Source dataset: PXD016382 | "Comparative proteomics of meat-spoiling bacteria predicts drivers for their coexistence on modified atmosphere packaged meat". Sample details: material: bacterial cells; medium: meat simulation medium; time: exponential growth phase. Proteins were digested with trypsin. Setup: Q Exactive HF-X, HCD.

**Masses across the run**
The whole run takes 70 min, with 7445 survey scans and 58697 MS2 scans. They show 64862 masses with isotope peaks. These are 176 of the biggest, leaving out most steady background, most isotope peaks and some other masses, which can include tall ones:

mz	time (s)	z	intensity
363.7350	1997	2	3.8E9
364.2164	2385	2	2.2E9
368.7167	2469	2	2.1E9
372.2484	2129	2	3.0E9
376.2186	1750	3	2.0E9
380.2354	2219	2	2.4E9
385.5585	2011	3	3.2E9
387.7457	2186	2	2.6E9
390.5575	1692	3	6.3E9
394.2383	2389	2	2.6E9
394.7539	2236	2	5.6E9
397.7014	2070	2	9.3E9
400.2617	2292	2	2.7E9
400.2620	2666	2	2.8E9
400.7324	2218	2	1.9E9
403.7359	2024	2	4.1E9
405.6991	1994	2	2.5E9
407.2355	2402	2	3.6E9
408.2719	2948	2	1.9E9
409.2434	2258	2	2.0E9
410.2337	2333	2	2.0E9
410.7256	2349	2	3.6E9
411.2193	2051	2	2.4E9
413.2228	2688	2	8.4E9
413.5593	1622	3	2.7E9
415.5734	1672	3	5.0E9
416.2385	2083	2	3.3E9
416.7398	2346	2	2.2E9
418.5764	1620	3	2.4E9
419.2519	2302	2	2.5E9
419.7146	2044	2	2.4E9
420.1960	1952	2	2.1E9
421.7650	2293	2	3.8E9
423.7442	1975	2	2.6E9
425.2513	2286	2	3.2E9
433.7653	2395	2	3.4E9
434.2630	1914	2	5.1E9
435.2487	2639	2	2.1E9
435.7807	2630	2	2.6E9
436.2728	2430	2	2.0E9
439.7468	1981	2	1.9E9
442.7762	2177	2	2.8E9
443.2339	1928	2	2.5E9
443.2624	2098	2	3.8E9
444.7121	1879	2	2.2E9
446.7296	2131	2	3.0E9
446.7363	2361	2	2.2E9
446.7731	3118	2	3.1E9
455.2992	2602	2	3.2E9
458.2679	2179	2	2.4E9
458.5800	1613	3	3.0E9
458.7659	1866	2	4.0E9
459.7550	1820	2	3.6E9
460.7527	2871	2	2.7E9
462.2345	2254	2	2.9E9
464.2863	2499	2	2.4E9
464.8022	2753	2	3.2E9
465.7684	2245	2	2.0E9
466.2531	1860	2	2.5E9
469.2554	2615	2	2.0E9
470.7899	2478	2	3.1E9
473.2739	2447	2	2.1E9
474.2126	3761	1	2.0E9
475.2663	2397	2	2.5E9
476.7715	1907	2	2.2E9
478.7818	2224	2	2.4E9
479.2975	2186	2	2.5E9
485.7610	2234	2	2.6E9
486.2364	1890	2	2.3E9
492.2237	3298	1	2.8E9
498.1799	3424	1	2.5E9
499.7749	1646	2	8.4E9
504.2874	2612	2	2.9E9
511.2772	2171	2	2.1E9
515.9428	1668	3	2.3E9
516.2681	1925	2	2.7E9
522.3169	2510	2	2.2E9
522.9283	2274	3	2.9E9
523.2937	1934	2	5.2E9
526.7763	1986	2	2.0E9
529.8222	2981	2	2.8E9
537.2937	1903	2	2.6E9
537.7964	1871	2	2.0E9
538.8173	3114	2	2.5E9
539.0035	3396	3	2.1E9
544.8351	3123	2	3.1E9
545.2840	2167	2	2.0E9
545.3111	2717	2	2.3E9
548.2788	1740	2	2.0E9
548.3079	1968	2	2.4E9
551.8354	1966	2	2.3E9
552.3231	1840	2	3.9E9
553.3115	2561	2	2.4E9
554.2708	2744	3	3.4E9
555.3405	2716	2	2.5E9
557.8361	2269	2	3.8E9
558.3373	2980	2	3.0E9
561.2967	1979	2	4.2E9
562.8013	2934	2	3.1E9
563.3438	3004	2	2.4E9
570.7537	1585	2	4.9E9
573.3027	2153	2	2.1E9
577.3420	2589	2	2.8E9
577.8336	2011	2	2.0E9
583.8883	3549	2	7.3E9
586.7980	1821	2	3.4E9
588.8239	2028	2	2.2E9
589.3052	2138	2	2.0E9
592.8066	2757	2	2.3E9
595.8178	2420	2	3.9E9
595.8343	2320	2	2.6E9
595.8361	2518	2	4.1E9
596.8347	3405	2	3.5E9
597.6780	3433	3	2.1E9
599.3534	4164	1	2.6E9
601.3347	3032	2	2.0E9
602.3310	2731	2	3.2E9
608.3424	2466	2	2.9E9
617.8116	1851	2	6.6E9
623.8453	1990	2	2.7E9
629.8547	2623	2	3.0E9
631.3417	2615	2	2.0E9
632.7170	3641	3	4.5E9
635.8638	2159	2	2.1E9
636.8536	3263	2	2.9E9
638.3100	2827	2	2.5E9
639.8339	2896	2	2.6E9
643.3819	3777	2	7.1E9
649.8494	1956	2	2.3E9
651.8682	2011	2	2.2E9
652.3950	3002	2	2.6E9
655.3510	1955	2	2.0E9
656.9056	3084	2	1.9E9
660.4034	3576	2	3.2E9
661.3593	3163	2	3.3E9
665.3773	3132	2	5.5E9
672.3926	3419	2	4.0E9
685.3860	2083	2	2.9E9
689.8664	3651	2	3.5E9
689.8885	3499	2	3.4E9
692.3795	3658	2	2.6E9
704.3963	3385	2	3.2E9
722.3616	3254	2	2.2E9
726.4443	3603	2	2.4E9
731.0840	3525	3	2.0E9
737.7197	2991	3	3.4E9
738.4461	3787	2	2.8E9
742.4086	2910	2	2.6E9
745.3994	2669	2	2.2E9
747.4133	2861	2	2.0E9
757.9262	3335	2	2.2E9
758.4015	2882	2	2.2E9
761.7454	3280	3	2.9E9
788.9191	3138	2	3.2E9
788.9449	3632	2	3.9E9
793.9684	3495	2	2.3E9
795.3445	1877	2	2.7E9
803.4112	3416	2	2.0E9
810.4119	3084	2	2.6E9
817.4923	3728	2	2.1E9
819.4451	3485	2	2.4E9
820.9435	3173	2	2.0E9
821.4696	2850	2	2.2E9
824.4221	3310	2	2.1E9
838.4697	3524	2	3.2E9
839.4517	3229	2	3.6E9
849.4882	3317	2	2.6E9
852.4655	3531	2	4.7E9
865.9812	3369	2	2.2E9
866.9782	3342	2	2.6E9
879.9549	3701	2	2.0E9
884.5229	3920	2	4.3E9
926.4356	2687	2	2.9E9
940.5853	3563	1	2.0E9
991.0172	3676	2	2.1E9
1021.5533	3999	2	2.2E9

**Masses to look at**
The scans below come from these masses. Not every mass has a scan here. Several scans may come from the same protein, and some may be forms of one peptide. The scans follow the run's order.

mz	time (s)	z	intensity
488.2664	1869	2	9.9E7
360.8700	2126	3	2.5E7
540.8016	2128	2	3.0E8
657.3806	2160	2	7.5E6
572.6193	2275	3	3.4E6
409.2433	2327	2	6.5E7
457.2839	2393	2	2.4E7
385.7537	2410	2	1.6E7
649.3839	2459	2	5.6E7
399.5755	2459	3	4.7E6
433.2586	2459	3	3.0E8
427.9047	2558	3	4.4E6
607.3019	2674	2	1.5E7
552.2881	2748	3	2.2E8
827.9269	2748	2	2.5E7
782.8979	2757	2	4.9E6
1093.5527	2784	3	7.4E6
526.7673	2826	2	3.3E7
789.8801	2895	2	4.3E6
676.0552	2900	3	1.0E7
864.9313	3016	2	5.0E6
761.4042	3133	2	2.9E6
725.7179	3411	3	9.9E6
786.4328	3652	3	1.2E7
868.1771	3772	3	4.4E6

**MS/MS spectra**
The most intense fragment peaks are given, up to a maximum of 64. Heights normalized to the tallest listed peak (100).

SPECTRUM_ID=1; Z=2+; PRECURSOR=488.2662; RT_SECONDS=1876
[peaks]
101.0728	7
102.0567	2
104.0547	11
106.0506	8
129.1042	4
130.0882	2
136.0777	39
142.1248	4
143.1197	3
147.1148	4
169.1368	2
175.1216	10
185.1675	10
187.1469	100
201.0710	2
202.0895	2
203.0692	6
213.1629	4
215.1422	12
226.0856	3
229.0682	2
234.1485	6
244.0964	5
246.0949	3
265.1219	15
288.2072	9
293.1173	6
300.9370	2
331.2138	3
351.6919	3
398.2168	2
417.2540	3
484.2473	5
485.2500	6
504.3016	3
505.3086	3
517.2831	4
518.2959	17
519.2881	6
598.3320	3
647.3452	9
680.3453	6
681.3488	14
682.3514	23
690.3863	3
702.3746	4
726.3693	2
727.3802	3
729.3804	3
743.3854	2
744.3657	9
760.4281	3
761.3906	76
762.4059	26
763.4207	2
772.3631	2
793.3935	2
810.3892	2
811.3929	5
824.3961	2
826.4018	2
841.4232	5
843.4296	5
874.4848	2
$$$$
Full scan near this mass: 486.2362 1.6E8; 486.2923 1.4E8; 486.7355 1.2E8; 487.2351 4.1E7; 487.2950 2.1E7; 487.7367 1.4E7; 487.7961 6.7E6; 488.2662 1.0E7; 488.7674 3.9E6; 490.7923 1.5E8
Peaks accounted for: {"175.1216": "y1+ +R", "288.2072": "y2+ +I", "417.2540": "y3+ +E", "518.2959": "y4+ +T", "647.3452": "y5+ +E", "761.3906": "y6+ +N", "215.1422": "b2+ +TI", "743.3854": "y6-H2O+", "744.3657": "y6-NH3+", "187.1469": "a2+", "226.0856": "int NE-H2O", "244.0964": "int NE", "102.0567": "imm(E)"}
What it could be:
1. TINETEIR	99%
Protein: Cell shape-determining protein MreB (mbl, A0A1D2JY36)

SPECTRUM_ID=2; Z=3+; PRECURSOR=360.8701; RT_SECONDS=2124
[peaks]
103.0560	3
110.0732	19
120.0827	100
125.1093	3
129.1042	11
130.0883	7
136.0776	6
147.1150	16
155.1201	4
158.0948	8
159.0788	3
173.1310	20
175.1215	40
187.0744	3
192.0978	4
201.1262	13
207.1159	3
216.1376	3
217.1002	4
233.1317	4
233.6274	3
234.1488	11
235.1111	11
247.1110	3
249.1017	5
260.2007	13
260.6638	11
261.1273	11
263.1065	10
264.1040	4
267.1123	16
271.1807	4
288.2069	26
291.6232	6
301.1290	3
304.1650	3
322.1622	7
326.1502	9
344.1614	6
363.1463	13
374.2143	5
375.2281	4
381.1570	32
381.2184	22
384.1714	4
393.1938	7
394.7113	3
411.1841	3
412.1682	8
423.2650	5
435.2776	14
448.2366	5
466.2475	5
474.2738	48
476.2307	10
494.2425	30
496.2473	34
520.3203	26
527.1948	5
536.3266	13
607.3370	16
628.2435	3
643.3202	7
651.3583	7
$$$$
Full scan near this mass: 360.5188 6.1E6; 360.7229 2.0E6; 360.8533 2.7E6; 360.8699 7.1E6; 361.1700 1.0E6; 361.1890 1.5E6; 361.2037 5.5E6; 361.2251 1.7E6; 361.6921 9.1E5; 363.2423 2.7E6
Peaks accounted for: {"175.1215": "y1+ +R", "304.1650": "y2+ +E", "474.2738": "y4+ +IG", "267.1123": "b2+ +EH", "381.1570": "b3+ +N", "494.2425": "b4+ +L", "158.0948": "y1-NH3+", "344.1614": "y3-NH3+", "249.1017": "b2-H2O+", "363.1463": "b3-H2O+", "476.2307": "b4-H2O+", "466.2475": "a4+", "110.0732": "imm(H)"}
What it could be:
1. EHNLLIGER	99%
Protein: Cell shape-determining protein MreB (mbl, A0A1D2JY36)

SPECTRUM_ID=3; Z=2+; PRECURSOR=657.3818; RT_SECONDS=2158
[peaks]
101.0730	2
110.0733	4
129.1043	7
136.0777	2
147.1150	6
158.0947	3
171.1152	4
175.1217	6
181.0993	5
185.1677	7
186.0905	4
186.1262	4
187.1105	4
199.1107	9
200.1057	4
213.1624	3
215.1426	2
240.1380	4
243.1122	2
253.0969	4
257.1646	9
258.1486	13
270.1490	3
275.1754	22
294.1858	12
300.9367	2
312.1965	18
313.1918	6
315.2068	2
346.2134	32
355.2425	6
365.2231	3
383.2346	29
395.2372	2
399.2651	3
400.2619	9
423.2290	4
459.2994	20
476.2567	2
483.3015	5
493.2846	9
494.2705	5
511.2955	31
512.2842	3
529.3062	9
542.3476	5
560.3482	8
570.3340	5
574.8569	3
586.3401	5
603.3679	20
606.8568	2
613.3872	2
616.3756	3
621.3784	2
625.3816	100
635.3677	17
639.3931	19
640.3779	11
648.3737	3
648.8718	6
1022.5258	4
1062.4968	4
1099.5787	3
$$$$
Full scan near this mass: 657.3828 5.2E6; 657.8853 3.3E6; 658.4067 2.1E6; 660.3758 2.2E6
Peaks accounted for: {"175.1217": "y1+ +R", "606.8568": "y11++", "199.1107": "b2+ +TP", "158.0947": "y1-NH3+", "181.0993": "b2-H2O+", "171.1152": "a2+", "648.3737": "prec-H2O++"}
What it could be:
1. TPGSIVAIRPM[Oxidation]R	50%
Protein: Cell shape-determining protein MreB (mbl, A0A1D2JY36), if the peptide is right

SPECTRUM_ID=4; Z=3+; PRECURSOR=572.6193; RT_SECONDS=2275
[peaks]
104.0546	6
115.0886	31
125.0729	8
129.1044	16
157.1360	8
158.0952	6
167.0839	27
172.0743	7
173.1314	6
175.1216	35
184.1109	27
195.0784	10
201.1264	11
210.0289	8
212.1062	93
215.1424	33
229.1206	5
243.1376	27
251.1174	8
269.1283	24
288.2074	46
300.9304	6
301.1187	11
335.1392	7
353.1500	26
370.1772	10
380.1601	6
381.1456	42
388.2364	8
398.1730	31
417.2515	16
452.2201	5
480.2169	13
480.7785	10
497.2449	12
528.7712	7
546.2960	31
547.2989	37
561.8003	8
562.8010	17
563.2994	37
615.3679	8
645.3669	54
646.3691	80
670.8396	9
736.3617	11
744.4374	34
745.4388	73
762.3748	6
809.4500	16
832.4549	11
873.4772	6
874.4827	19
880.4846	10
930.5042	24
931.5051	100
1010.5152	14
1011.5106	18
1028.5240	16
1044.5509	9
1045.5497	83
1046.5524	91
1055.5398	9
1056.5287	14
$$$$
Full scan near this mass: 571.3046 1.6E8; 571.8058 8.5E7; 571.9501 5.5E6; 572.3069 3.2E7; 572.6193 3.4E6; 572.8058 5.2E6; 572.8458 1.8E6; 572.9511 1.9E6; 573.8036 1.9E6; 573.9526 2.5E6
Peaks accounted for: no assignments
What it could be: unknown

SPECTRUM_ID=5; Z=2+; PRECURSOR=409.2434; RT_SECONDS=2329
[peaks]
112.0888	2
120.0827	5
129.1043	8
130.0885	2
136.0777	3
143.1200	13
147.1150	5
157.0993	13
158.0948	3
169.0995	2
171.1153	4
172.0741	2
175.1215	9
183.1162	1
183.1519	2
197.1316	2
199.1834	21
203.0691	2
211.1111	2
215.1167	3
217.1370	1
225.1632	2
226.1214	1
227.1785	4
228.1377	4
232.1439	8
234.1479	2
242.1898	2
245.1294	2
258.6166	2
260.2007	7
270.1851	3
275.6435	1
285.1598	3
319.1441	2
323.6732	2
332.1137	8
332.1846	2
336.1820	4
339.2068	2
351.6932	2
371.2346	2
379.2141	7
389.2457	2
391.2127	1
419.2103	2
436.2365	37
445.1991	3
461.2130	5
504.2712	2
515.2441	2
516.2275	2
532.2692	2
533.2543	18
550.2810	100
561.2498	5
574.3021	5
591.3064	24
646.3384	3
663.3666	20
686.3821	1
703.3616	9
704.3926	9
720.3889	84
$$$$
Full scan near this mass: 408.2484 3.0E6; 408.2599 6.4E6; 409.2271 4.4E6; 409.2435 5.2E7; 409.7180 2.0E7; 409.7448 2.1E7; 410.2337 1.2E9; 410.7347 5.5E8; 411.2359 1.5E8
Peaks accounted for: {"147.1150": "y1+ +K", "260.2007": "y2+ +L", "389.2457": "y3+ +E", "504.2712": "y4+ +D", "591.3064": "y5+ +S", "704.3926": "y6+ +L", "227.1785": "b2+ +LL", "129.1043": "y1-H2O+", "130.0885": "y1-NH3+", "242.1898": "y2-H2O+", "371.2346": "y3-H2O+", "686.3821": "y6-H2O+", "199.1834": "a2+"}
What it could be:
1. LLSDELK	99%
Protein: Cell shape-determining protein MreB (mbl, A0A1D2JY36)
Apparently also in the isolation window: VGINGFGR (2+), giving b2+ 157.0993, y1+ 175.1215, y2+ 232.1439, b3+ 270.1851, y3+ 379.2141, y4+ 436.2365, y5+ 550.2810, y6+ 663.3666, y7+ 720.3889

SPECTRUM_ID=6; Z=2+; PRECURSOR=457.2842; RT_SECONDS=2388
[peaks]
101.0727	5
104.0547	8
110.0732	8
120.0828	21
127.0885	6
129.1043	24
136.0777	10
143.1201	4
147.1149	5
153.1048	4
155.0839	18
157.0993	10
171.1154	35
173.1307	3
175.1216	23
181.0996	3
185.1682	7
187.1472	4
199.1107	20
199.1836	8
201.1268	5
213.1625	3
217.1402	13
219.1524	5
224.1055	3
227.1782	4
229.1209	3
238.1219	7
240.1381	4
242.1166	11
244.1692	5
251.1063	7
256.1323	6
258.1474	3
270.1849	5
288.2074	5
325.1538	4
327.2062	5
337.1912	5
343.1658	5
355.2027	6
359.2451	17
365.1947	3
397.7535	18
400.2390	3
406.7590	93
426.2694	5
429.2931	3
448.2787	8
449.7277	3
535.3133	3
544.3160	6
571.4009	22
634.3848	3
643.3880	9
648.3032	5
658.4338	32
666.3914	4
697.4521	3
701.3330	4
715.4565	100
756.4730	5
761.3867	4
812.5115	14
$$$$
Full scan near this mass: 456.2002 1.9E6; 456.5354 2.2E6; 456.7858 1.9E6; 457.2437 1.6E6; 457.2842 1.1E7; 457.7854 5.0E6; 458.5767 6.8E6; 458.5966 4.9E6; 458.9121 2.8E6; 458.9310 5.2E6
Peaks accounted for: {"175.1216": "y1+ +R", "288.2074": "y2+ +I", "359.2451": "y3+ +A", "571.4009": "y5+ +IV", "658.4338": "y6+ +S", "715.4565": "y7+ +G", "812.5115": "y8+ +P", "406.7590": "y8++", "199.1107": "b2+ +TP", "256.1323": "b3+ +G", "343.1658": "b4+ +S", "697.4521": "y7-H2O+", "397.7535": "y8-H2O++", "181.0996": "b2-H2O+", "238.1219": "b3-H2O+", "325.1538": "b4-H2O+", "171.1154": "a2+", "448.2787": "prec-H2O++", "127.0885": "int PG-CO", "155.0839": "int PG", "173.1307": "int SI-CO", "185.1682": "int IV-CO", "201.1268": "int SI", "213.1625": "int IV", "224.1055": "int PGS-H2O", "240.1381": "int GSI-H2O", "242.1166": "int PGS", "258.1474": "int GSI", "355.2027": "int PGSI"}
What it could be:
1. TPGSIVAIR	99%
Protein: Cell shape-determining protein MreB (mbl, A0A1D2JY36)

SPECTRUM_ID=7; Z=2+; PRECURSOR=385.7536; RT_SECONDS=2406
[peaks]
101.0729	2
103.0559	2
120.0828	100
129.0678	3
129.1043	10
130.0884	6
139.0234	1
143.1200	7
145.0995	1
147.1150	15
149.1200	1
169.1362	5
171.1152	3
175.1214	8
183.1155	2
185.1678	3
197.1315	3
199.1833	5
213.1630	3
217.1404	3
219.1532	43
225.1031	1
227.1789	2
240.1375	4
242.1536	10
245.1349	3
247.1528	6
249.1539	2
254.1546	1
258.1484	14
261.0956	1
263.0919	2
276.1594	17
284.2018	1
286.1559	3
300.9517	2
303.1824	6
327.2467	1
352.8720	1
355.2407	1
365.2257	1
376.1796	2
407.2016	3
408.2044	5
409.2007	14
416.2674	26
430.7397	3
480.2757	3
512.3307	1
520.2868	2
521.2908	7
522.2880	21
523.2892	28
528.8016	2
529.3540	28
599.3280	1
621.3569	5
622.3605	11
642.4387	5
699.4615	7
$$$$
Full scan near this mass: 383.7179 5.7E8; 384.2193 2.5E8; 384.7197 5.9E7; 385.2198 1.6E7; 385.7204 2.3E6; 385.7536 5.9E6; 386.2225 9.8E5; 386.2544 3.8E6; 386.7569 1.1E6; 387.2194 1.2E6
Peaks accounted for: {"175.1214": "y1+ +R", "303.1824": "y2+ +Q", "416.2674": "y3+ +L", "529.3540": "y4+ +L", "642.4387": "y5+ +L", "699.4615": "y6+ +G", "129.0678": "b2+ +AG", "242.1536": "b3+ +L", "355.2407": "b4+ +L", "286.1559": "y2-NH3+", "512.3307": "y4-NH3+", "101.0729": "a2+", "327.2467": "a4+", "284.2018": "int GLL"}
What it could be:
1. AGLLLQR	50%
2. AGLILQR	50%
I/L variants: identical fragment masses.
Protein: 4-diphosphocytidyl-2-C-methyl-D-erythritol kinase (ispE, A0A1D2KTG8)

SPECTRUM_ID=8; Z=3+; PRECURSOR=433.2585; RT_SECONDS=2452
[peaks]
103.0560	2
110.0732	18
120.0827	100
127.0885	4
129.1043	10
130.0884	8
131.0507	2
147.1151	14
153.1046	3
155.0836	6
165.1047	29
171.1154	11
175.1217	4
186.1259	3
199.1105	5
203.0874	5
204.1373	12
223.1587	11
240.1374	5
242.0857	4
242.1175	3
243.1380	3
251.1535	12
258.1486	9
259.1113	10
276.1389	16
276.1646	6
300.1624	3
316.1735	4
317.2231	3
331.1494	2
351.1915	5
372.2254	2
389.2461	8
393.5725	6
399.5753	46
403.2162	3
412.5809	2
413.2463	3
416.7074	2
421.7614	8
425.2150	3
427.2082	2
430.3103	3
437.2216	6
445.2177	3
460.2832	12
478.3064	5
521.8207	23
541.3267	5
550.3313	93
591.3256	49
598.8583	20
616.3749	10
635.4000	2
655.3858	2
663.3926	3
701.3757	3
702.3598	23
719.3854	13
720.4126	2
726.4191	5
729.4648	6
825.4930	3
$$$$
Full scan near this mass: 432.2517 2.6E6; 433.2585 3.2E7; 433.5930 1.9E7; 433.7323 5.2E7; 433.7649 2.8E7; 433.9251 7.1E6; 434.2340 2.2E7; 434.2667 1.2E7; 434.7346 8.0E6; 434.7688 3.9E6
Compared with scan 6, the neutral mass is about 384.20 Da heavier. Shared peaks include that scan's b2+ and y1+. Shifted by that mass, divided by the ion's charge: that scan's y8++ to 598.8583 (y11++ here).
Peaks accounted for: {"175.1217": "y1+ +R", "403.2162": "y3+ +PM", "372.2254": "y6++ +AIR", "421.7614": "y7++ +V", "478.3064": "y8++ +I", "521.8207": "y9++ +S", "550.3313": "y10++ +G", "598.8583": "y11++ +P", "399.5753": "y11+++", "199.1105": "b2+ +TP", "655.3858": "y5-NH3+", "726.4191": "y6-NH3+", "825.4930": "y7-NH3+", "413.2463": "y7-NH3++", "541.3267": "y10-H2O++", "171.1154": "a2+", "240.1374": "int GSI-H2O", "242.1175": "int PGS", "258.1486": "int GSI"}
What it could be:
1. TPGSIVAIRPMR	99%
Protein: Cell shape-determining protein MreB (mbl, A0A1D2JY36)
Apparently also in the isolation window: HLADLLGK (2+), giving y1+ 147.1151, y2+ 204.1373, b2+ 251.1535, y3+ 317.2231, y4+ 430.3103, b4+ 437.2216, y6+ 616.3749, b6+ 663.3926, b7+ 720.4126, y7+ 729.4648

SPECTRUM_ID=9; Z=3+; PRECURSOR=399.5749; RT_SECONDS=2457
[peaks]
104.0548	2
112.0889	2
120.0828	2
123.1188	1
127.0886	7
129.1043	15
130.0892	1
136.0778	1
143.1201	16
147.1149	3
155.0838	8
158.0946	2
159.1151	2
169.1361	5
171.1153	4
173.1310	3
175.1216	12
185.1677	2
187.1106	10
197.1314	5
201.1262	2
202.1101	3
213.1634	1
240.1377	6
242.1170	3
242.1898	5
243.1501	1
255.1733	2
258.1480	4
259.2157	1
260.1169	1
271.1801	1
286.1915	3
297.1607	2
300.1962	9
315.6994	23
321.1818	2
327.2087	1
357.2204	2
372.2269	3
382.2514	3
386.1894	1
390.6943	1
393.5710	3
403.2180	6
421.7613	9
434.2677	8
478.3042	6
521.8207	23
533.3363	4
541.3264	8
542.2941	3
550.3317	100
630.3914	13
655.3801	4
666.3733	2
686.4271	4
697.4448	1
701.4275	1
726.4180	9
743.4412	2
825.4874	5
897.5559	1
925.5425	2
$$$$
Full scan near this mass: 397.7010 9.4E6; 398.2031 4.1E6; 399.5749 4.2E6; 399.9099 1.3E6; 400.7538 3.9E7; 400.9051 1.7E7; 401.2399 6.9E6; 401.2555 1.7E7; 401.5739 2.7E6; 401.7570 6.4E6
Compared with scan 8, the neutral mass is about 101.05 Da lighter. The two peak together, so the shorter may have broken off the longer in the ion source. Recurring here: that scan's y1+, y3+, y6++, y7++, y8++, y9++ and y10++.
Peaks accounted for: {"175.1216": "y1+ +R", "403.2180": "y3+ +PM", "202.1101": "y3++", "743.4412": "y6+ +AIR", "372.2269": "y6++", "421.7613": "y7++ +V", "478.3042": "y8++ +I", "521.8207": "y9++ +S", "550.3317": "y10++ +G", "155.0838": "b2+ +PG", "242.1170": "b3+ +S", "158.0946": "y1-NH3+", "386.1894": "y3-NH3+", "542.2941": "y4-NH3+", "655.3801": "y5-NH3+", "726.4180": "y6-NH3+", "825.4874": "y7-NH3+", "541.3264": "y10-H2O++", "127.0886": "a2+", "393.5710": "prec-H2O+++", "143.1201": "int VA-CO", "171.1153": "int VA", "173.1310": "int SI-CO", "185.1677": "int IV-CO", "201.1262": "int SI", "213.1634": "int IV", "240.1377": "int GSI-H2O", "258.1480": "int GSI", "300.1962": "int SIV", "357.2204": "int GSIV", "104.0548": "imm(M)", "112.0889": "imm(R-NH3)"}
What it could be:
1. PGSIVAIRPMR	99%
Protein: Cell shape-determining protein MreB (mbl, A0A1D2JY36)

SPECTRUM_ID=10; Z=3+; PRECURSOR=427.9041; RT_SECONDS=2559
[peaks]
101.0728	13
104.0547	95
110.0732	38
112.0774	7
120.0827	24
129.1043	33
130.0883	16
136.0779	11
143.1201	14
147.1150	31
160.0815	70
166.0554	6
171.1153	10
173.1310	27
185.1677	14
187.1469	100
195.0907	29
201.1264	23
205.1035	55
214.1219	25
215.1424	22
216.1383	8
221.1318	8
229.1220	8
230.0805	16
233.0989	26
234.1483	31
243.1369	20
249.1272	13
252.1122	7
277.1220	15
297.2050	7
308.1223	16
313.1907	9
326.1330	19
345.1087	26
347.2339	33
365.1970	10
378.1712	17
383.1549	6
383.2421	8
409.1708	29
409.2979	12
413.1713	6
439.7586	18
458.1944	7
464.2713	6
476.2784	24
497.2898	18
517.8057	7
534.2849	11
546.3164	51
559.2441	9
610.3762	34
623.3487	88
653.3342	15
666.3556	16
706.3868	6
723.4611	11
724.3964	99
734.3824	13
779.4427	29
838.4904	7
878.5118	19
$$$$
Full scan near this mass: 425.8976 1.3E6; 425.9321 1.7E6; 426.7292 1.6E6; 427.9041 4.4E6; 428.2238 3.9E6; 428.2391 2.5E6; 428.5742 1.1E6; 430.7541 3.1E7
Peaks accounted for: {"147.1150": "y1+ +K", "383.2421": "y3+ +HV", "497.2898": "y4+ +N", "610.3762": "y5+ +L", "723.4611": "y6+ +I", "838.4904": "y7+ +D", "534.2849": "y9++ +DN", "215.1424": "b2+ +TL", "559.2441": "b5+ +DND", "129.1043": "y1-H2O+", "130.0883": "y1-NH3+", "187.1469": "a2+", "345.1087": "int DND", "365.1970": "int LNH", "458.1944": "int LDND", "464.2713": "int LNHV", "110.0732": "imm(H)"}
What it could be:
1. TLDNDILNHVK	98%
Protein: Cell shape-determining protein MreB (mbl, A0A1D2JY36)

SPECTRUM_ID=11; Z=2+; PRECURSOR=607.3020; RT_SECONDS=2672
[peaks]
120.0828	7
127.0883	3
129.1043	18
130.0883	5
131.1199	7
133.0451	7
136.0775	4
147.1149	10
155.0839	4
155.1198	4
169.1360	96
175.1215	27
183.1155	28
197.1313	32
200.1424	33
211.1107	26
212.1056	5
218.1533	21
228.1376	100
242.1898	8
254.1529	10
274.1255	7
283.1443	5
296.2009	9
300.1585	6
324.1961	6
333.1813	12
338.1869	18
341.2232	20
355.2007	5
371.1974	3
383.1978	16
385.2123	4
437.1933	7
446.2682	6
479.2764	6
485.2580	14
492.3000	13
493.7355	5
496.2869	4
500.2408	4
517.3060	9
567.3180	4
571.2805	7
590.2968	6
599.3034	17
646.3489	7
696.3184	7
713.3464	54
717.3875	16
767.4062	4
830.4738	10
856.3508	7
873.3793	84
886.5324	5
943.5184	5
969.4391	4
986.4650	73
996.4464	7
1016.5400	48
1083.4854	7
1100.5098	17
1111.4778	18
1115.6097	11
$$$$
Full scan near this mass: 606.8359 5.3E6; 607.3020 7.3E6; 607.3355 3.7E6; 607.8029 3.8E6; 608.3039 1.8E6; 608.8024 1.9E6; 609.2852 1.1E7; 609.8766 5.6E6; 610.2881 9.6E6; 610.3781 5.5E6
Peaks accounted for: {"175.1215": "y1+ +R", "338.1869": "y2+ +Y", "485.2580": "y3+ +F", "599.3034": "y4+ +N", "300.1585": "y4++", "713.3464": "y5+ +N", "873.3793": "y6+ +C[Carbamidomethyl]", "437.1933": "y6++", "986.4650": "y7+ +L", "493.7355": "y7++", "1100.5098": "y8+ +N", "228.1376": "b2+ +LN", "341.2232": "b3+ +L", "696.3184": "y5-NH3+", "856.3508": "y6-NH3+", "969.4391": "y7-NH3+", "1083.4854": "y8-NH3+", "211.1107": "b2-NH3+", "324.1961": "b3-NH3+", "200.1424": "a2+", "274.1255": "int LC[Carbamidomethyl]", "120.0828": "imm(F)", "133.0451": "imm(C(cam))", "136.0775": "imm(Y)"}
What it could be:
1. LNLC[Carbamidomethyl]NNFYR	99%
Protein: LuxR family transcriptional regulator (BTBSAS_20084, A0A1D2L200)

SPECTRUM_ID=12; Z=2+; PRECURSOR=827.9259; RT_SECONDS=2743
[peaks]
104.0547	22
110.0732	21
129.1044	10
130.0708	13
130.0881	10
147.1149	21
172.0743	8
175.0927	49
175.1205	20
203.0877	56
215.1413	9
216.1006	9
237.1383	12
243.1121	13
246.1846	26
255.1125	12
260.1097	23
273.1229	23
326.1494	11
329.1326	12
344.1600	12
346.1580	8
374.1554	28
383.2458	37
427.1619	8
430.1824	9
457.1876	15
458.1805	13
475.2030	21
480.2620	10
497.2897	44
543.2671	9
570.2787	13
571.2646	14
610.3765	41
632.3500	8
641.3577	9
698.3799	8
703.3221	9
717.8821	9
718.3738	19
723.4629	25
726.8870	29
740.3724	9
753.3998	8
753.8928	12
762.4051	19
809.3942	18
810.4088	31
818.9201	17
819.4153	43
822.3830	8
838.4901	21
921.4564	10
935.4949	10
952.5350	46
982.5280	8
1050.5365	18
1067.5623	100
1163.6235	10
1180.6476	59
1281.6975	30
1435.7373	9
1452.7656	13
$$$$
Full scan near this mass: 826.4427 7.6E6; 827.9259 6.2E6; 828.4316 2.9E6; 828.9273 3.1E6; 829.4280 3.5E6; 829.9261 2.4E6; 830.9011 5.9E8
Against scan 10, the neutral mass is about 373.15 Da heavier. The peaks in common include scan 10's y1+, y3+, y4+, y5+, y6+ and y7+.
Peaks accounted for: {"147.1149": "y1+ +K", "246.1846": "y2+ +V", "383.2458": "y3+ +H", "497.2897": "y4+ +N", "610.3765": "y5+ +L", "723.4629": "y6+ +I", "838.4901": "y7+ +D", "952.5350": "y8+ +N", "1067.5623": "y9+ +D", "1180.6476": "y10+ +L", "1281.6975": "y11+ +T", "641.3577": "y11++", "698.3799": "y12++ +N", "1452.7656": "y13+ +G", "726.8870": "y13++", "762.4051": "y14++ +A", "203.0877": "b2+ +MA", "260.1097": "b3+ +G", "374.1554": "b4+ +N", "475.2030": "b5+ +T", "703.3221": "b7+ +LD", "129.1044": "y1-H2O+", "130.0881": "y1-NH3+", "480.2620": "y4-NH3+", "1050.5365": "y9-NH3+", "1163.6235": "y10-NH3+", "632.3500": "y11-H2O++", "1435.7373": "y13-NH3+", "717.8821": "y13-H2O++", "718.3738": "y13-NH3++", "753.3998": "y14-H2O++", "753.8928": "y14-NH3++", "458.1805": "b5-NH3+", "570.2787": "b6-H2O+", "571.2646": "b6-NH3+", "175.0927": "a2+", "346.1580": "a4+", "818.9201": "prec-H2O++", "819.4153": "prec-NH3++", "172.0743": "int GN", "215.1413": "int TL", "216.1006": "int NT", "237.1383": "int HV", "243.1121": "int AGN", "255.1125": "int GNT-H2O", "273.1229": "int GNT", "344.1600": "int AGNT", "104.0547": "imm(M)", "110.0732": "imm(H)"}
What it could be:
1. MAGNTLDNDILNHVK	99%
Protein: Cell shape-determining protein MreB (mbl, A0A1D2JY36)

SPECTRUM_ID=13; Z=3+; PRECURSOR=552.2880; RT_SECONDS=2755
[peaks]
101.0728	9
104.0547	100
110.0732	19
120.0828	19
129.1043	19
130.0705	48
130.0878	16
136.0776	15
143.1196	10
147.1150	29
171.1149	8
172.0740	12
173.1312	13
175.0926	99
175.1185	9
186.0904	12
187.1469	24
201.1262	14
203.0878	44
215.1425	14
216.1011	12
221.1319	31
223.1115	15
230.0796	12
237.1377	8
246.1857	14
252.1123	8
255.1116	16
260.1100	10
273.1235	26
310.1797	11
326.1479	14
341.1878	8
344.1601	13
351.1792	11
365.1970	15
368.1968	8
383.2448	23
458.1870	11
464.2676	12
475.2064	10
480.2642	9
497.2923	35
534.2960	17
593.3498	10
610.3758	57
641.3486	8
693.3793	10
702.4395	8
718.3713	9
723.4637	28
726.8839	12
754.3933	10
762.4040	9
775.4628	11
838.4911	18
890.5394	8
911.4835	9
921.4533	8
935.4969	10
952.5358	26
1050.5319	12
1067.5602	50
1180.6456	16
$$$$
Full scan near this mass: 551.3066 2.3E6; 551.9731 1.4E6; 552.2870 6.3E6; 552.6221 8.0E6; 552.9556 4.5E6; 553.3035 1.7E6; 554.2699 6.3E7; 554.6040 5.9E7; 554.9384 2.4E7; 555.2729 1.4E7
The same neutral mass as scan 12, in a different charge state and at about the same time. The peaks in common include scan 12's y6+, y7+, y8+, y9+, y10+, y11++, y13++ and y14++.
Peaks accounted for: {"147.1150": "y1+ +K", "246.1857": "y2+ +V", "383.2448": "y3+ +H", "497.2923": "y4+ +N", "610.3758": "y5+ +L", "723.4637": "y6+ +I", "838.4911": "y7+ +D", "952.5358": "y8+ +N", "1067.5602": "y9+ +D", "1180.6456": "y10+ +L", "641.3486": "y11++ +T", "726.8839": "y13++ +GN", "762.4040": "y14++ +A", "203.0878": "b2+ +MA", "260.1100": "b3+ +G", "475.2064": "b5+ +NT", "129.1043": "y1-H2O+", "130.0878": "y1-NH3+", "480.2642": "y4-NH3+", "593.3498": "y5-NH3+", "935.4969": "y8-NH3+", "1050.5319": "y9-NH3+", "718.3713": "y13-NH3++", "175.0926": "a2+", "172.0740": "int GN", "187.1469": "int TL-CO", "215.1425": "int TL", "216.1011": "int NT", "230.0796": "int DN", "237.1377": "int HV", "252.1123": "int NH", "255.1116": "int GNT-H2O", "273.1235": "int GNT", "344.1601": "int AGNT", "365.1970": "int LNH", "464.2676": "int LNHV", "104.0547": "imm(M)", "110.0732": "imm(H)"}
What it could be:
1. MAGNTLDNDILNHVK	99%
Protein: Cell shape-determining protein MreB (mbl, A0A1D2JY36)

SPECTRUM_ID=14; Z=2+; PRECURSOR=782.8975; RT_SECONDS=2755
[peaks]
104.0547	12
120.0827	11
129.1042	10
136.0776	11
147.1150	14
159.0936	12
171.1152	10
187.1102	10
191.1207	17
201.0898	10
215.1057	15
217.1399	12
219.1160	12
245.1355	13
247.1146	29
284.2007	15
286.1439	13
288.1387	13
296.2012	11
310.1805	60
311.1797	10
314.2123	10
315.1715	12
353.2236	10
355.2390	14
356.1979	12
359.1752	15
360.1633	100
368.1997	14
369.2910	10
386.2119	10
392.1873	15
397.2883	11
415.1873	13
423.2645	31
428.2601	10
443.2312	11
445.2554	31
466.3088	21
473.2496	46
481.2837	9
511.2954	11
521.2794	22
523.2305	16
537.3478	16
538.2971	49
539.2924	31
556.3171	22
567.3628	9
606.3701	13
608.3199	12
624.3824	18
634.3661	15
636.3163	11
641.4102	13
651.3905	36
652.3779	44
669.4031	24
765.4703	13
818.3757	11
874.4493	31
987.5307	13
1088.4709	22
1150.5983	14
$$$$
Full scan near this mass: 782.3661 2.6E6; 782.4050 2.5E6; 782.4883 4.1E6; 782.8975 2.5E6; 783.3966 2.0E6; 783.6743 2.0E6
Peaks accounted for: {"874.4493": "y8+", "987.5307": "y9+ +I", "1150.5983": "y10+ +Y", "215.1057": "b2+ +DV", "286.1439": "b3+ +A", "415.1873": "b4+ +E", "187.1102": "a2+", "136.0776": "imm(Y)"}
What it could be:
1. DVAEYISNQAEVAR	75%
Protein: YdhG-like domain-containing protein (CNY62_10255, A0A291BZT9), if the peptide is right

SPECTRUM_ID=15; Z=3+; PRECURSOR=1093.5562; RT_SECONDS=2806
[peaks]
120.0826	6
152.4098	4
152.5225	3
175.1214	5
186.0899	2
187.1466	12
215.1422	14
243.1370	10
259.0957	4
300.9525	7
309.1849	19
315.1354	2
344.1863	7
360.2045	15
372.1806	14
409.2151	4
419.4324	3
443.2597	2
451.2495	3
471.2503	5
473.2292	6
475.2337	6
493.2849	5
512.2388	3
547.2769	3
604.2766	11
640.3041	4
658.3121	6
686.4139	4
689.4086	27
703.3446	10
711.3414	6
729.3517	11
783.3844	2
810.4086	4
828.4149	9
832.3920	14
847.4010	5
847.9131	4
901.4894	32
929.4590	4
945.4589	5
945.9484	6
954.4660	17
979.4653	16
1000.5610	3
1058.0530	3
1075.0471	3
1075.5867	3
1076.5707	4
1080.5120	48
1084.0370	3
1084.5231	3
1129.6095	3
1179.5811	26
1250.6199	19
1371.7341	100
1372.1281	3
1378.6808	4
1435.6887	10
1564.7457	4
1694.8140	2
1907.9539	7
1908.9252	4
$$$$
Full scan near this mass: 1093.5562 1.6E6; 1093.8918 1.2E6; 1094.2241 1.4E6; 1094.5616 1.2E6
Peaks accounted for: no assignments
What it could be: no reliable match

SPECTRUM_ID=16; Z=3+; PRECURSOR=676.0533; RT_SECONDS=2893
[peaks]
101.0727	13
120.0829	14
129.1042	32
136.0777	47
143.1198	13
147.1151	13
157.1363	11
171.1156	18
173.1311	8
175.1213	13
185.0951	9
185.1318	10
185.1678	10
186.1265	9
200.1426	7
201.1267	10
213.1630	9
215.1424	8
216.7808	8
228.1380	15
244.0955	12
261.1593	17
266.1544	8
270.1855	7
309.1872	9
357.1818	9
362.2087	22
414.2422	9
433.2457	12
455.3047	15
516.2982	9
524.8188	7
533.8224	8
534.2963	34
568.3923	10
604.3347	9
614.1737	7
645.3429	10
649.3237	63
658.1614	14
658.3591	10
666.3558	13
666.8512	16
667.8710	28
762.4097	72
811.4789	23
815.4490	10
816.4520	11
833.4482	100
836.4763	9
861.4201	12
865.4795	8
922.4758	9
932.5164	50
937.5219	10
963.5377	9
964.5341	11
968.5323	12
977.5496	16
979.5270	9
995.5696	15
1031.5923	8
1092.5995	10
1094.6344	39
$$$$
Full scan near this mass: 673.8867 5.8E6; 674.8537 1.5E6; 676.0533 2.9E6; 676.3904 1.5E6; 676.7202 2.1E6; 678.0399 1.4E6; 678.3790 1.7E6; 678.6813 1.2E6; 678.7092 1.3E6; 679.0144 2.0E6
Peaks accounted for: {"147.1151": "y1+ +K", "261.1593": "y2+ +N", "362.2087": "y3+ +T", "433.2457": "y4+ +A", "534.2963": "y5+ +T", "649.3237": "y6+ +D", "762.4097": "y7+ +L", "833.4482": "y8+ +A", "932.5164": "y9+ +V", "1031.5923": "y10+ +V", "516.2982": "y10++", "186.1265": "b2+ +GK", "455.3047": "b5+ +GIV", "568.3923": "b6+ +L", "811.4789": "b8+ +NE", "995.5696": "b10+ +PS", "1094.6344": "b11+ +V", "129.1042": "y1-H2O+", "977.5496": "b10-H2O+", "143.1198": "int GI-CO", "157.1363": "int AL-CO", "171.1156": "int GI", "185.0951": "int PS", "185.1318": "int AL", "185.1678": "int IV-CO", "200.1426": "int LN-CO", "213.1630": "int IV", "228.1380": "int LN", "244.0955": "int NE", "270.1855": "int GIV", "357.1818": "int LNE"}
What it could be:
1. GKGIVLNEPSVVALDTATNK	99%
Protein: Cell shape-determining protein MreB (mbl, A0A1D2JY36)

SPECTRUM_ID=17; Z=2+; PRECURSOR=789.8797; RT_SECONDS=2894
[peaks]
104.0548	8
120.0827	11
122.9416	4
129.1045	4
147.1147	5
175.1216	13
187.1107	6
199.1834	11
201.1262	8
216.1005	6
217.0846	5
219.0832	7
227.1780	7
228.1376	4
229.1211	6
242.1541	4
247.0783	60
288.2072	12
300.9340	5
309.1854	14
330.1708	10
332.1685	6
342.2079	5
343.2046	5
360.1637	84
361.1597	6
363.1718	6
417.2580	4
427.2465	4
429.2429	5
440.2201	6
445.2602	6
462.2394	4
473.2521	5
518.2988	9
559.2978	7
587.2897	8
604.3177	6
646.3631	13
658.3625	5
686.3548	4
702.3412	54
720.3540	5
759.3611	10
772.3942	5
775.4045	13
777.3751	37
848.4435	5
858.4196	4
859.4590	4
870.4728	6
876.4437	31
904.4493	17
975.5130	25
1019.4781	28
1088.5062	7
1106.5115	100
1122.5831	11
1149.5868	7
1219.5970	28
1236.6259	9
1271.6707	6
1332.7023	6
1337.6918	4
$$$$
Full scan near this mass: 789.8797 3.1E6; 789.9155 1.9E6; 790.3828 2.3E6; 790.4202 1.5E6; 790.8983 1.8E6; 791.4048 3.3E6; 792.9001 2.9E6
Peaks accounted for: {"175.1216": "y1+ +R", "288.2072": "y2+ +I", "518.2988": "y4+ +TE", "646.3631": "y5+ +Q", "775.4045": "y6+ +E", "904.4493": "y7+ +E", "1019.4781": "y8+ +D", "1106.5115": "y9+ +S", "1219.5970": "y10+ +L", "247.0783": "b2+ +MD", "360.1637": "b3+ +L", "473.2521": "b4+ +L", "1088.5062": "y9-H2O+", "219.0832": "a2+", "332.1685": "a3+", "199.1834": "int LL-CO", "201.1262": "int LS", "227.1780": "int LL", "229.1211": "int DL", "342.2079": "int DLL", "429.2429": "int DLLS", "104.0548": "imm(M)"}
What it could be:
1. MDLLSDEEQTEIR	99%
Protein: Small ribosomal subunit biogenesis GTPase RsgA (rsgA, A0A1D2LHF2)

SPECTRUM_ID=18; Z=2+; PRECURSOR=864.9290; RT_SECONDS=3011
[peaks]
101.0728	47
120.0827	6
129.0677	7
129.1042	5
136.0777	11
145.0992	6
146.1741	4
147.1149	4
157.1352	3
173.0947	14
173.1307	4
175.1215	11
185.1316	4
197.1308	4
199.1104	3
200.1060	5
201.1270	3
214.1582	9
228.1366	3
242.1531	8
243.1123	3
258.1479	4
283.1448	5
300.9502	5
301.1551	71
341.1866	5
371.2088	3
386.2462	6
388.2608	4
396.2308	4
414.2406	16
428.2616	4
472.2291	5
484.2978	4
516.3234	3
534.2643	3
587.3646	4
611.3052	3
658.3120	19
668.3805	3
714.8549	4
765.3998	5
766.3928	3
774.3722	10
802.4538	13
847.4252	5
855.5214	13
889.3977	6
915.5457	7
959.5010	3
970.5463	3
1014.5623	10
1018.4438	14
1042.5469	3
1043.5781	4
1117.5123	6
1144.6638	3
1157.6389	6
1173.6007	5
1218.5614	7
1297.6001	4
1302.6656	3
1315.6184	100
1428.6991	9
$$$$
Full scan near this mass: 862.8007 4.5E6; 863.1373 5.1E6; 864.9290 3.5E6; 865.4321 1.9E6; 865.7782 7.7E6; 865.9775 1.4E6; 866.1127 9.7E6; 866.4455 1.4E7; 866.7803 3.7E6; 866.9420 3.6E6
Peaks accounted for: {"175.1215": "y1+ +R", "611.3052": "y4+ +C[Carbamidomethyl]YI", "774.3722": "y5+ +Y", "889.3977": "y6+ +D", "1018.4438": "y7+ +E", "1117.5123": "y8+ +V", "1218.5614": "y9+ +T", "1315.6184": "y10+ +P", "658.3120": "y10++", "1428.6991": "y11+ +L", "714.8549": "y11++", "173.0947": "b2+ +TA", "301.1551": "b3+ +Q", "414.2406": "b4+ +L", "1297.6001": "y10-H2O+", "283.1448": "b3-H2O+", "396.2308": "b4-H2O+", "145.0992": "a2+", "386.2462": "a4+", "173.1307": "int TV-CO", "199.1104": "int PT", "200.1060": "int AQ", "201.1270": "int TV", "214.1582": "int QL-CO", "242.1531": "int QL", "101.0728": "imm(Q)", "136.0777": "imm(Y)"}
What it could be:
1. TAQLPTVEDYC[Carbamidomethyl]YIR	99%
Protein: Uncharacterized protein (CNY62_05380, A0A1D2L3L7)
Apparently also in the isolation window: GQDQNKDQTYFLNQLSQAQLQK (3+), giving y1+ 147.1149, y3+ 388.2608, y4+ 516.3234, y7+ 802.4538, y10+ 1157.6389

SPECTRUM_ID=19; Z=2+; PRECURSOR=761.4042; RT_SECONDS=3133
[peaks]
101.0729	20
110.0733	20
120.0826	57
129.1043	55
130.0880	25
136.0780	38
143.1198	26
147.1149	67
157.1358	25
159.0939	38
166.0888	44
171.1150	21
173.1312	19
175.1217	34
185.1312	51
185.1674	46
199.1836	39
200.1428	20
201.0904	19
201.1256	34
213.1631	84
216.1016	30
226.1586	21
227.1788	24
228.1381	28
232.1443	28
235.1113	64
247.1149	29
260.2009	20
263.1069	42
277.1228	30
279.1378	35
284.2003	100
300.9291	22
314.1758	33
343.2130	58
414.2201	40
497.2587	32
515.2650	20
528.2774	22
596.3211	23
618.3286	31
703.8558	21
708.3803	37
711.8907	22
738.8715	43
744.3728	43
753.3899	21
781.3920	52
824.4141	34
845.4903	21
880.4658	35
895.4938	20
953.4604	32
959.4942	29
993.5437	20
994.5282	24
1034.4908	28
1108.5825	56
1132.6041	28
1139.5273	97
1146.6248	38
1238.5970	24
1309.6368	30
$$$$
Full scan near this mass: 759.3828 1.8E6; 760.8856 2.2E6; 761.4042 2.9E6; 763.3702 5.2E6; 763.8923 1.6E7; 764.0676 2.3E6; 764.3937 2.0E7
Peaks accounted for: {"175.1217": "y1+ +R", "232.1443": "y2+ +G", "753.3899": "y6+", "824.4141": "y7+ +A", "953.4604": "y8+ +E", "1139.5273": "y10+ +GE", "1238.5970": "y11+ +V", "1309.6368": "y12+ +A", "213.1631": "b2+ +VL", "284.2003": "b3+ +A", "185.1674": "a2+", "228.1381": "int AVG", "101.0729": "imm(Q)", "136.0780": "imm(Y)"}
What it could be:
1. VLAVGEEAYQMVGR	99%
Protein: Cell shape-determining protein MreB (mbl, A0A1D2JY36)

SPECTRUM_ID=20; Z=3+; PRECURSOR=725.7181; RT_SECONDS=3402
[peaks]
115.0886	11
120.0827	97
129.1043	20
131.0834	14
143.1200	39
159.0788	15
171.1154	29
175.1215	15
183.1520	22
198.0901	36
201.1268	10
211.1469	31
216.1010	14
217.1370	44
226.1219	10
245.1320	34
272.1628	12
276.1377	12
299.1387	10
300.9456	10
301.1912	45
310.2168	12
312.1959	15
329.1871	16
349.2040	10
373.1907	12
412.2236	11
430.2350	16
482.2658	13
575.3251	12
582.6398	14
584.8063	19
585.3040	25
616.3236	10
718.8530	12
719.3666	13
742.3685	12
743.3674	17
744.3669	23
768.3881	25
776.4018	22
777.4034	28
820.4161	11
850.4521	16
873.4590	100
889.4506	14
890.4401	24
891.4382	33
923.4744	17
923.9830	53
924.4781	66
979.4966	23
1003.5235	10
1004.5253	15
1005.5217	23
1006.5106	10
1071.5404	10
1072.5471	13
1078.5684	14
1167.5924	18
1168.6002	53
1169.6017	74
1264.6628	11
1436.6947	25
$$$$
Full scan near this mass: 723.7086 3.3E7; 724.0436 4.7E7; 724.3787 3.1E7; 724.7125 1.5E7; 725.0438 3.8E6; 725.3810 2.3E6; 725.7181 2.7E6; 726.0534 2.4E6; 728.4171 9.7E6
Peaks accounted for: {"575.3251": "y5+", "850.4521": "y7+ +FQ", "979.4966": "y8+ +E", "1078.5684": "y9+ +V", "1436.6947": "y12+ +GDW", "718.8530": "y12++", "768.3881": "y13++ +V", "873.4590": "y15++ +PL", "923.9830": "y16++ +T", "159.0788": "b2+ +AS", "216.1010": "b3+ +G", "329.1871": "b4+ +I", "430.2350": "b5+ +T", "129.1043": "y1-H2O+", "198.0901": "b3-H2O+", "412.2236": "b5-H2O+", "1006.5106": "b19-NH3++", "131.0834": "a2+", "301.1912": "a4+", "272.1628": "int GIT", "310.2168": "int PLV", "312.1959": "int ITP", "482.2658": "int PLVGD", "120.0827": "imm(F)", "924.4781": "y16++ isotope"}
What it could be:
1. ASGITPLVGDWVEFQADNKK	99%
Protein: Small ribosomal subunit biogenesis GTPase RsgA (rsgA, A0A1D2LHF2)

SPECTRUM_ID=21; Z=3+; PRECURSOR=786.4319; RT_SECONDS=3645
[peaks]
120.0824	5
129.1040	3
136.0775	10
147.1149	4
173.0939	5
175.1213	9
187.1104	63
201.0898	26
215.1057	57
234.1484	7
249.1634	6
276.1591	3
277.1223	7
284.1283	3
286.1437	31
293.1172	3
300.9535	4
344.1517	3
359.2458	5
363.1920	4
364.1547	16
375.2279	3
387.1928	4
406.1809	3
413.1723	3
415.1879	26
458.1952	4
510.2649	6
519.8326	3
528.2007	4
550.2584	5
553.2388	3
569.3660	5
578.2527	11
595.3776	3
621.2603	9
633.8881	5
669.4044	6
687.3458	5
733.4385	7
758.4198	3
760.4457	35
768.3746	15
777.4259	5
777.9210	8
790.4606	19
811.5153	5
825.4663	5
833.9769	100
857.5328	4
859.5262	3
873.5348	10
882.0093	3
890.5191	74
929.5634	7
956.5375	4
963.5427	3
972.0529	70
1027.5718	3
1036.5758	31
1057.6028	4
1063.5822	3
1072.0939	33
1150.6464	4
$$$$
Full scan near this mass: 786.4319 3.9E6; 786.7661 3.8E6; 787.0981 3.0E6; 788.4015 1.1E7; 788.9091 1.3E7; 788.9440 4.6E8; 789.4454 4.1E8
Peaks accounted for: {"175.1213": "y1+ +R", "359.2458": "y3+ +AI", "811.5153": "y7+", "519.8326": "y9++ +AR", "569.3660": "y10++ +V", "633.8881": "y11++ +E", "669.4044": "y12++ +A", "733.4385": "y13++ +Q", "790.4606": "y14++ +N", "833.9769": "y15++ +S", "890.5191": "y16++ +I", "972.0529": "y17++ +Y", "1036.5758": "y18++ +E", "1072.0939": "y19++ +A", "215.1057": "b2+ +DV", "286.1437": "b3+ +A", "415.1879": "b4+ +E", "578.2527": "b5+ +Y", "825.4663": "y15-NH3++", "882.0093": "y16-NH3++", "963.5427": "y17-NH3++", "1027.5718": "y18-H2O++", "1063.5822": "y19-NH3++", "187.1104": "a2+", "387.1928": "a4+", "550.2584": "a5+", "173.0939": "int AE-CO", "201.0898": "int AE", "293.1172": "int EY", "364.1547": "int AEY", "136.0775": "imm(Y)"}
What it could be:
1. DVAEYISNQAEVARPLLEAIR	99%
Protein: YdhG-like domain-containing protein (CNY62_10255, A0A291BZT9)

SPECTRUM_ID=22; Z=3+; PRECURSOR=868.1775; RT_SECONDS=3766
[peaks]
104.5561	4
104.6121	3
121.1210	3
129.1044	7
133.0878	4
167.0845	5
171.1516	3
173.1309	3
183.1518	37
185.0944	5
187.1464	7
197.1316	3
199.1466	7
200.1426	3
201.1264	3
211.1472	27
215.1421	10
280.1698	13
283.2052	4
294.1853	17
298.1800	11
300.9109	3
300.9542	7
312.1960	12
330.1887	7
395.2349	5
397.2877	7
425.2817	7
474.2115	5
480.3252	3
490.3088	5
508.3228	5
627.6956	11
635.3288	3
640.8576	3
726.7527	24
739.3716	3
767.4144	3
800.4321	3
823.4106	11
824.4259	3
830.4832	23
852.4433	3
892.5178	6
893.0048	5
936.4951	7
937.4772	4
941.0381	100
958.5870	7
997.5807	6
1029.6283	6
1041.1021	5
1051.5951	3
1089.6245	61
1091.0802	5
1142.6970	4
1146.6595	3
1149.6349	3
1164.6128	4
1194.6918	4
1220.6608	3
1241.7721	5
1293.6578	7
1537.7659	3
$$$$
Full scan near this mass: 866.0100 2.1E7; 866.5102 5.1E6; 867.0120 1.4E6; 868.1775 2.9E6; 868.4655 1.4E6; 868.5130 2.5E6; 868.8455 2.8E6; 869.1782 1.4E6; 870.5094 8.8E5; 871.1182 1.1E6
Peaks accounted for: {"830.4832": "y8+", "958.5870": "y9+ +K", "1029.6283": "y10+ +A", "1142.6970": "y11+ +L", "1241.7721": "y12+ +V", "892.5178": "y16++", "941.0381": "y17++ +P", "997.5807": "y18++ +L", "1041.1021": "y19++ +S", "1089.6245": "y20++ +P", "1194.6918": "y22++ +PL", "215.1421": "b2+ +IT", "312.1960": "b3+ +P", "425.2817": "b4+ +L", "197.1316": "b2-H2O+", "294.1853": "b3-H2O+", "187.1464": "a2+", "397.2877": "a4+", "167.0845": "int PS-H2O", "173.1309": "int SL-CO", "183.1518": "int PL-CO", "185.0944": "int PS", "200.1426": "int AK", "201.1264": "int SL", "211.1472": "int PL", "280.1698": "int LPS-H2O", "298.1800": "int LPS", "395.2349": "int PLPS", "508.3228": "int PLPSL", "739.3716": "int PPC[Carbamidomethyl]WVV"}
What it could be:
1. ITPLPSLPPC[Carbamidomethyl]WVVLAKPAISVSTR	90%
Protein: 4-diphosphocytidyl-2-C-methyl-D-erythritol kinase (ispE, A0A1D2KTG8)
Apparently also in the isolation window: VVMIEDLISTAGSC[Carbamidomethyl]LK (2+), giving b2+ 199.1466, b3+ 330.1887, y6+ 635.3288, b7+ 800.4321, y8+ 823.4106, y9+ 936.4951, y11+ 1164.6128, y12+ 1293.6578

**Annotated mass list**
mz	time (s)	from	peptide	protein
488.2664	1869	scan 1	TINETEIR	mbl
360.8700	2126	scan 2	EHNLLIGER	mbl
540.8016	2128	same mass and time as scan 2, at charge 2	EHNLLIGER	mbl
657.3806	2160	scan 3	TPGSIVAIRPM[Oxidation]R (uncertain)	mbl, if the peptide is right
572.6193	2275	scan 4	not assigned	-
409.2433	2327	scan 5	LLSDELK	mbl
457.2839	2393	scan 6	TPGSIVAIR	mbl
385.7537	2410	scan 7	AGLLLQR (I or L uncertain)	ispE
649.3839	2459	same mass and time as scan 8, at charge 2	TPGSIVAIRPMR	mbl
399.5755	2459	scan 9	PGSIVAIRPMR	mbl
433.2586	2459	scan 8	TPGSIVAIRPMR	mbl
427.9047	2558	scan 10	TLDNDILNHVK	mbl
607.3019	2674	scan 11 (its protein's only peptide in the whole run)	LNLC[Carbamidomethyl]NNFYR	LuxR family transcriptional regulator (A0A1D2L200) (rests on one peptide)
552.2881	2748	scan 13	MAGNTLDNDILNHVK	mbl
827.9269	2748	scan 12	MAGNTLDNDILNHVK	mbl
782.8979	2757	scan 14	DVAEYISNQAEVAR (uncertain)	YdhG-like domain-containing protein (A0A291BZT9), if the peptide is right
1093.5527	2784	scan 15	not assigned	-
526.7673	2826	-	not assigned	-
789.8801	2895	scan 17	MDLLSDEEQTEIR	rsgA
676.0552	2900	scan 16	GKGIVLNEPSVVALDTATNK	mbl
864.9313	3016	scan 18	TAQLPTVEDYC[Carbamidomethyl]YIR	Uncharacterized protein (A0A1D2L3L7)
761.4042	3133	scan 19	VLAVGEEAYQMVGR	mbl
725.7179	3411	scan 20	ASGITPLVGDWVEFQADNKK	rsgA
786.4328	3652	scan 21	DVAEYISNQAEVARPLLEAIR	YdhG-like domain-containing protein (A0A291BZT9)
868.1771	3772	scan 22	ITPLPSLPPC[Carbamidomethyl]WVVLAKPAISVSTR	ispE

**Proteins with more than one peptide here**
- Scans 1, 2, 5, 6, 8, 9, 10, 12, 13, 16 and 19: 10 peptides of Cell shape-determining protein MreB (mbl, A0A1D2JY36). These scans cover residues 20-65, 176-190, 192-200, 237-244 and 293-299 of its 327 residues. Scan 3 may belong here too.
- Scans 7 and 22: 2 peptides of 4-diphosphocytidyl-2-C-methyl-D-erythritol kinase (ispE, A0A1D2KTG8). These scans cover residues 71-77 and 155-178 of its 287 residues.
- Scans 17 and 20: 2 peptides of Small ribosomal subunit biogenesis GTPase RsgA (rsgA, A0A1D2LHF2). These scans cover residues 34-53 and 115-127 of its 294 residues.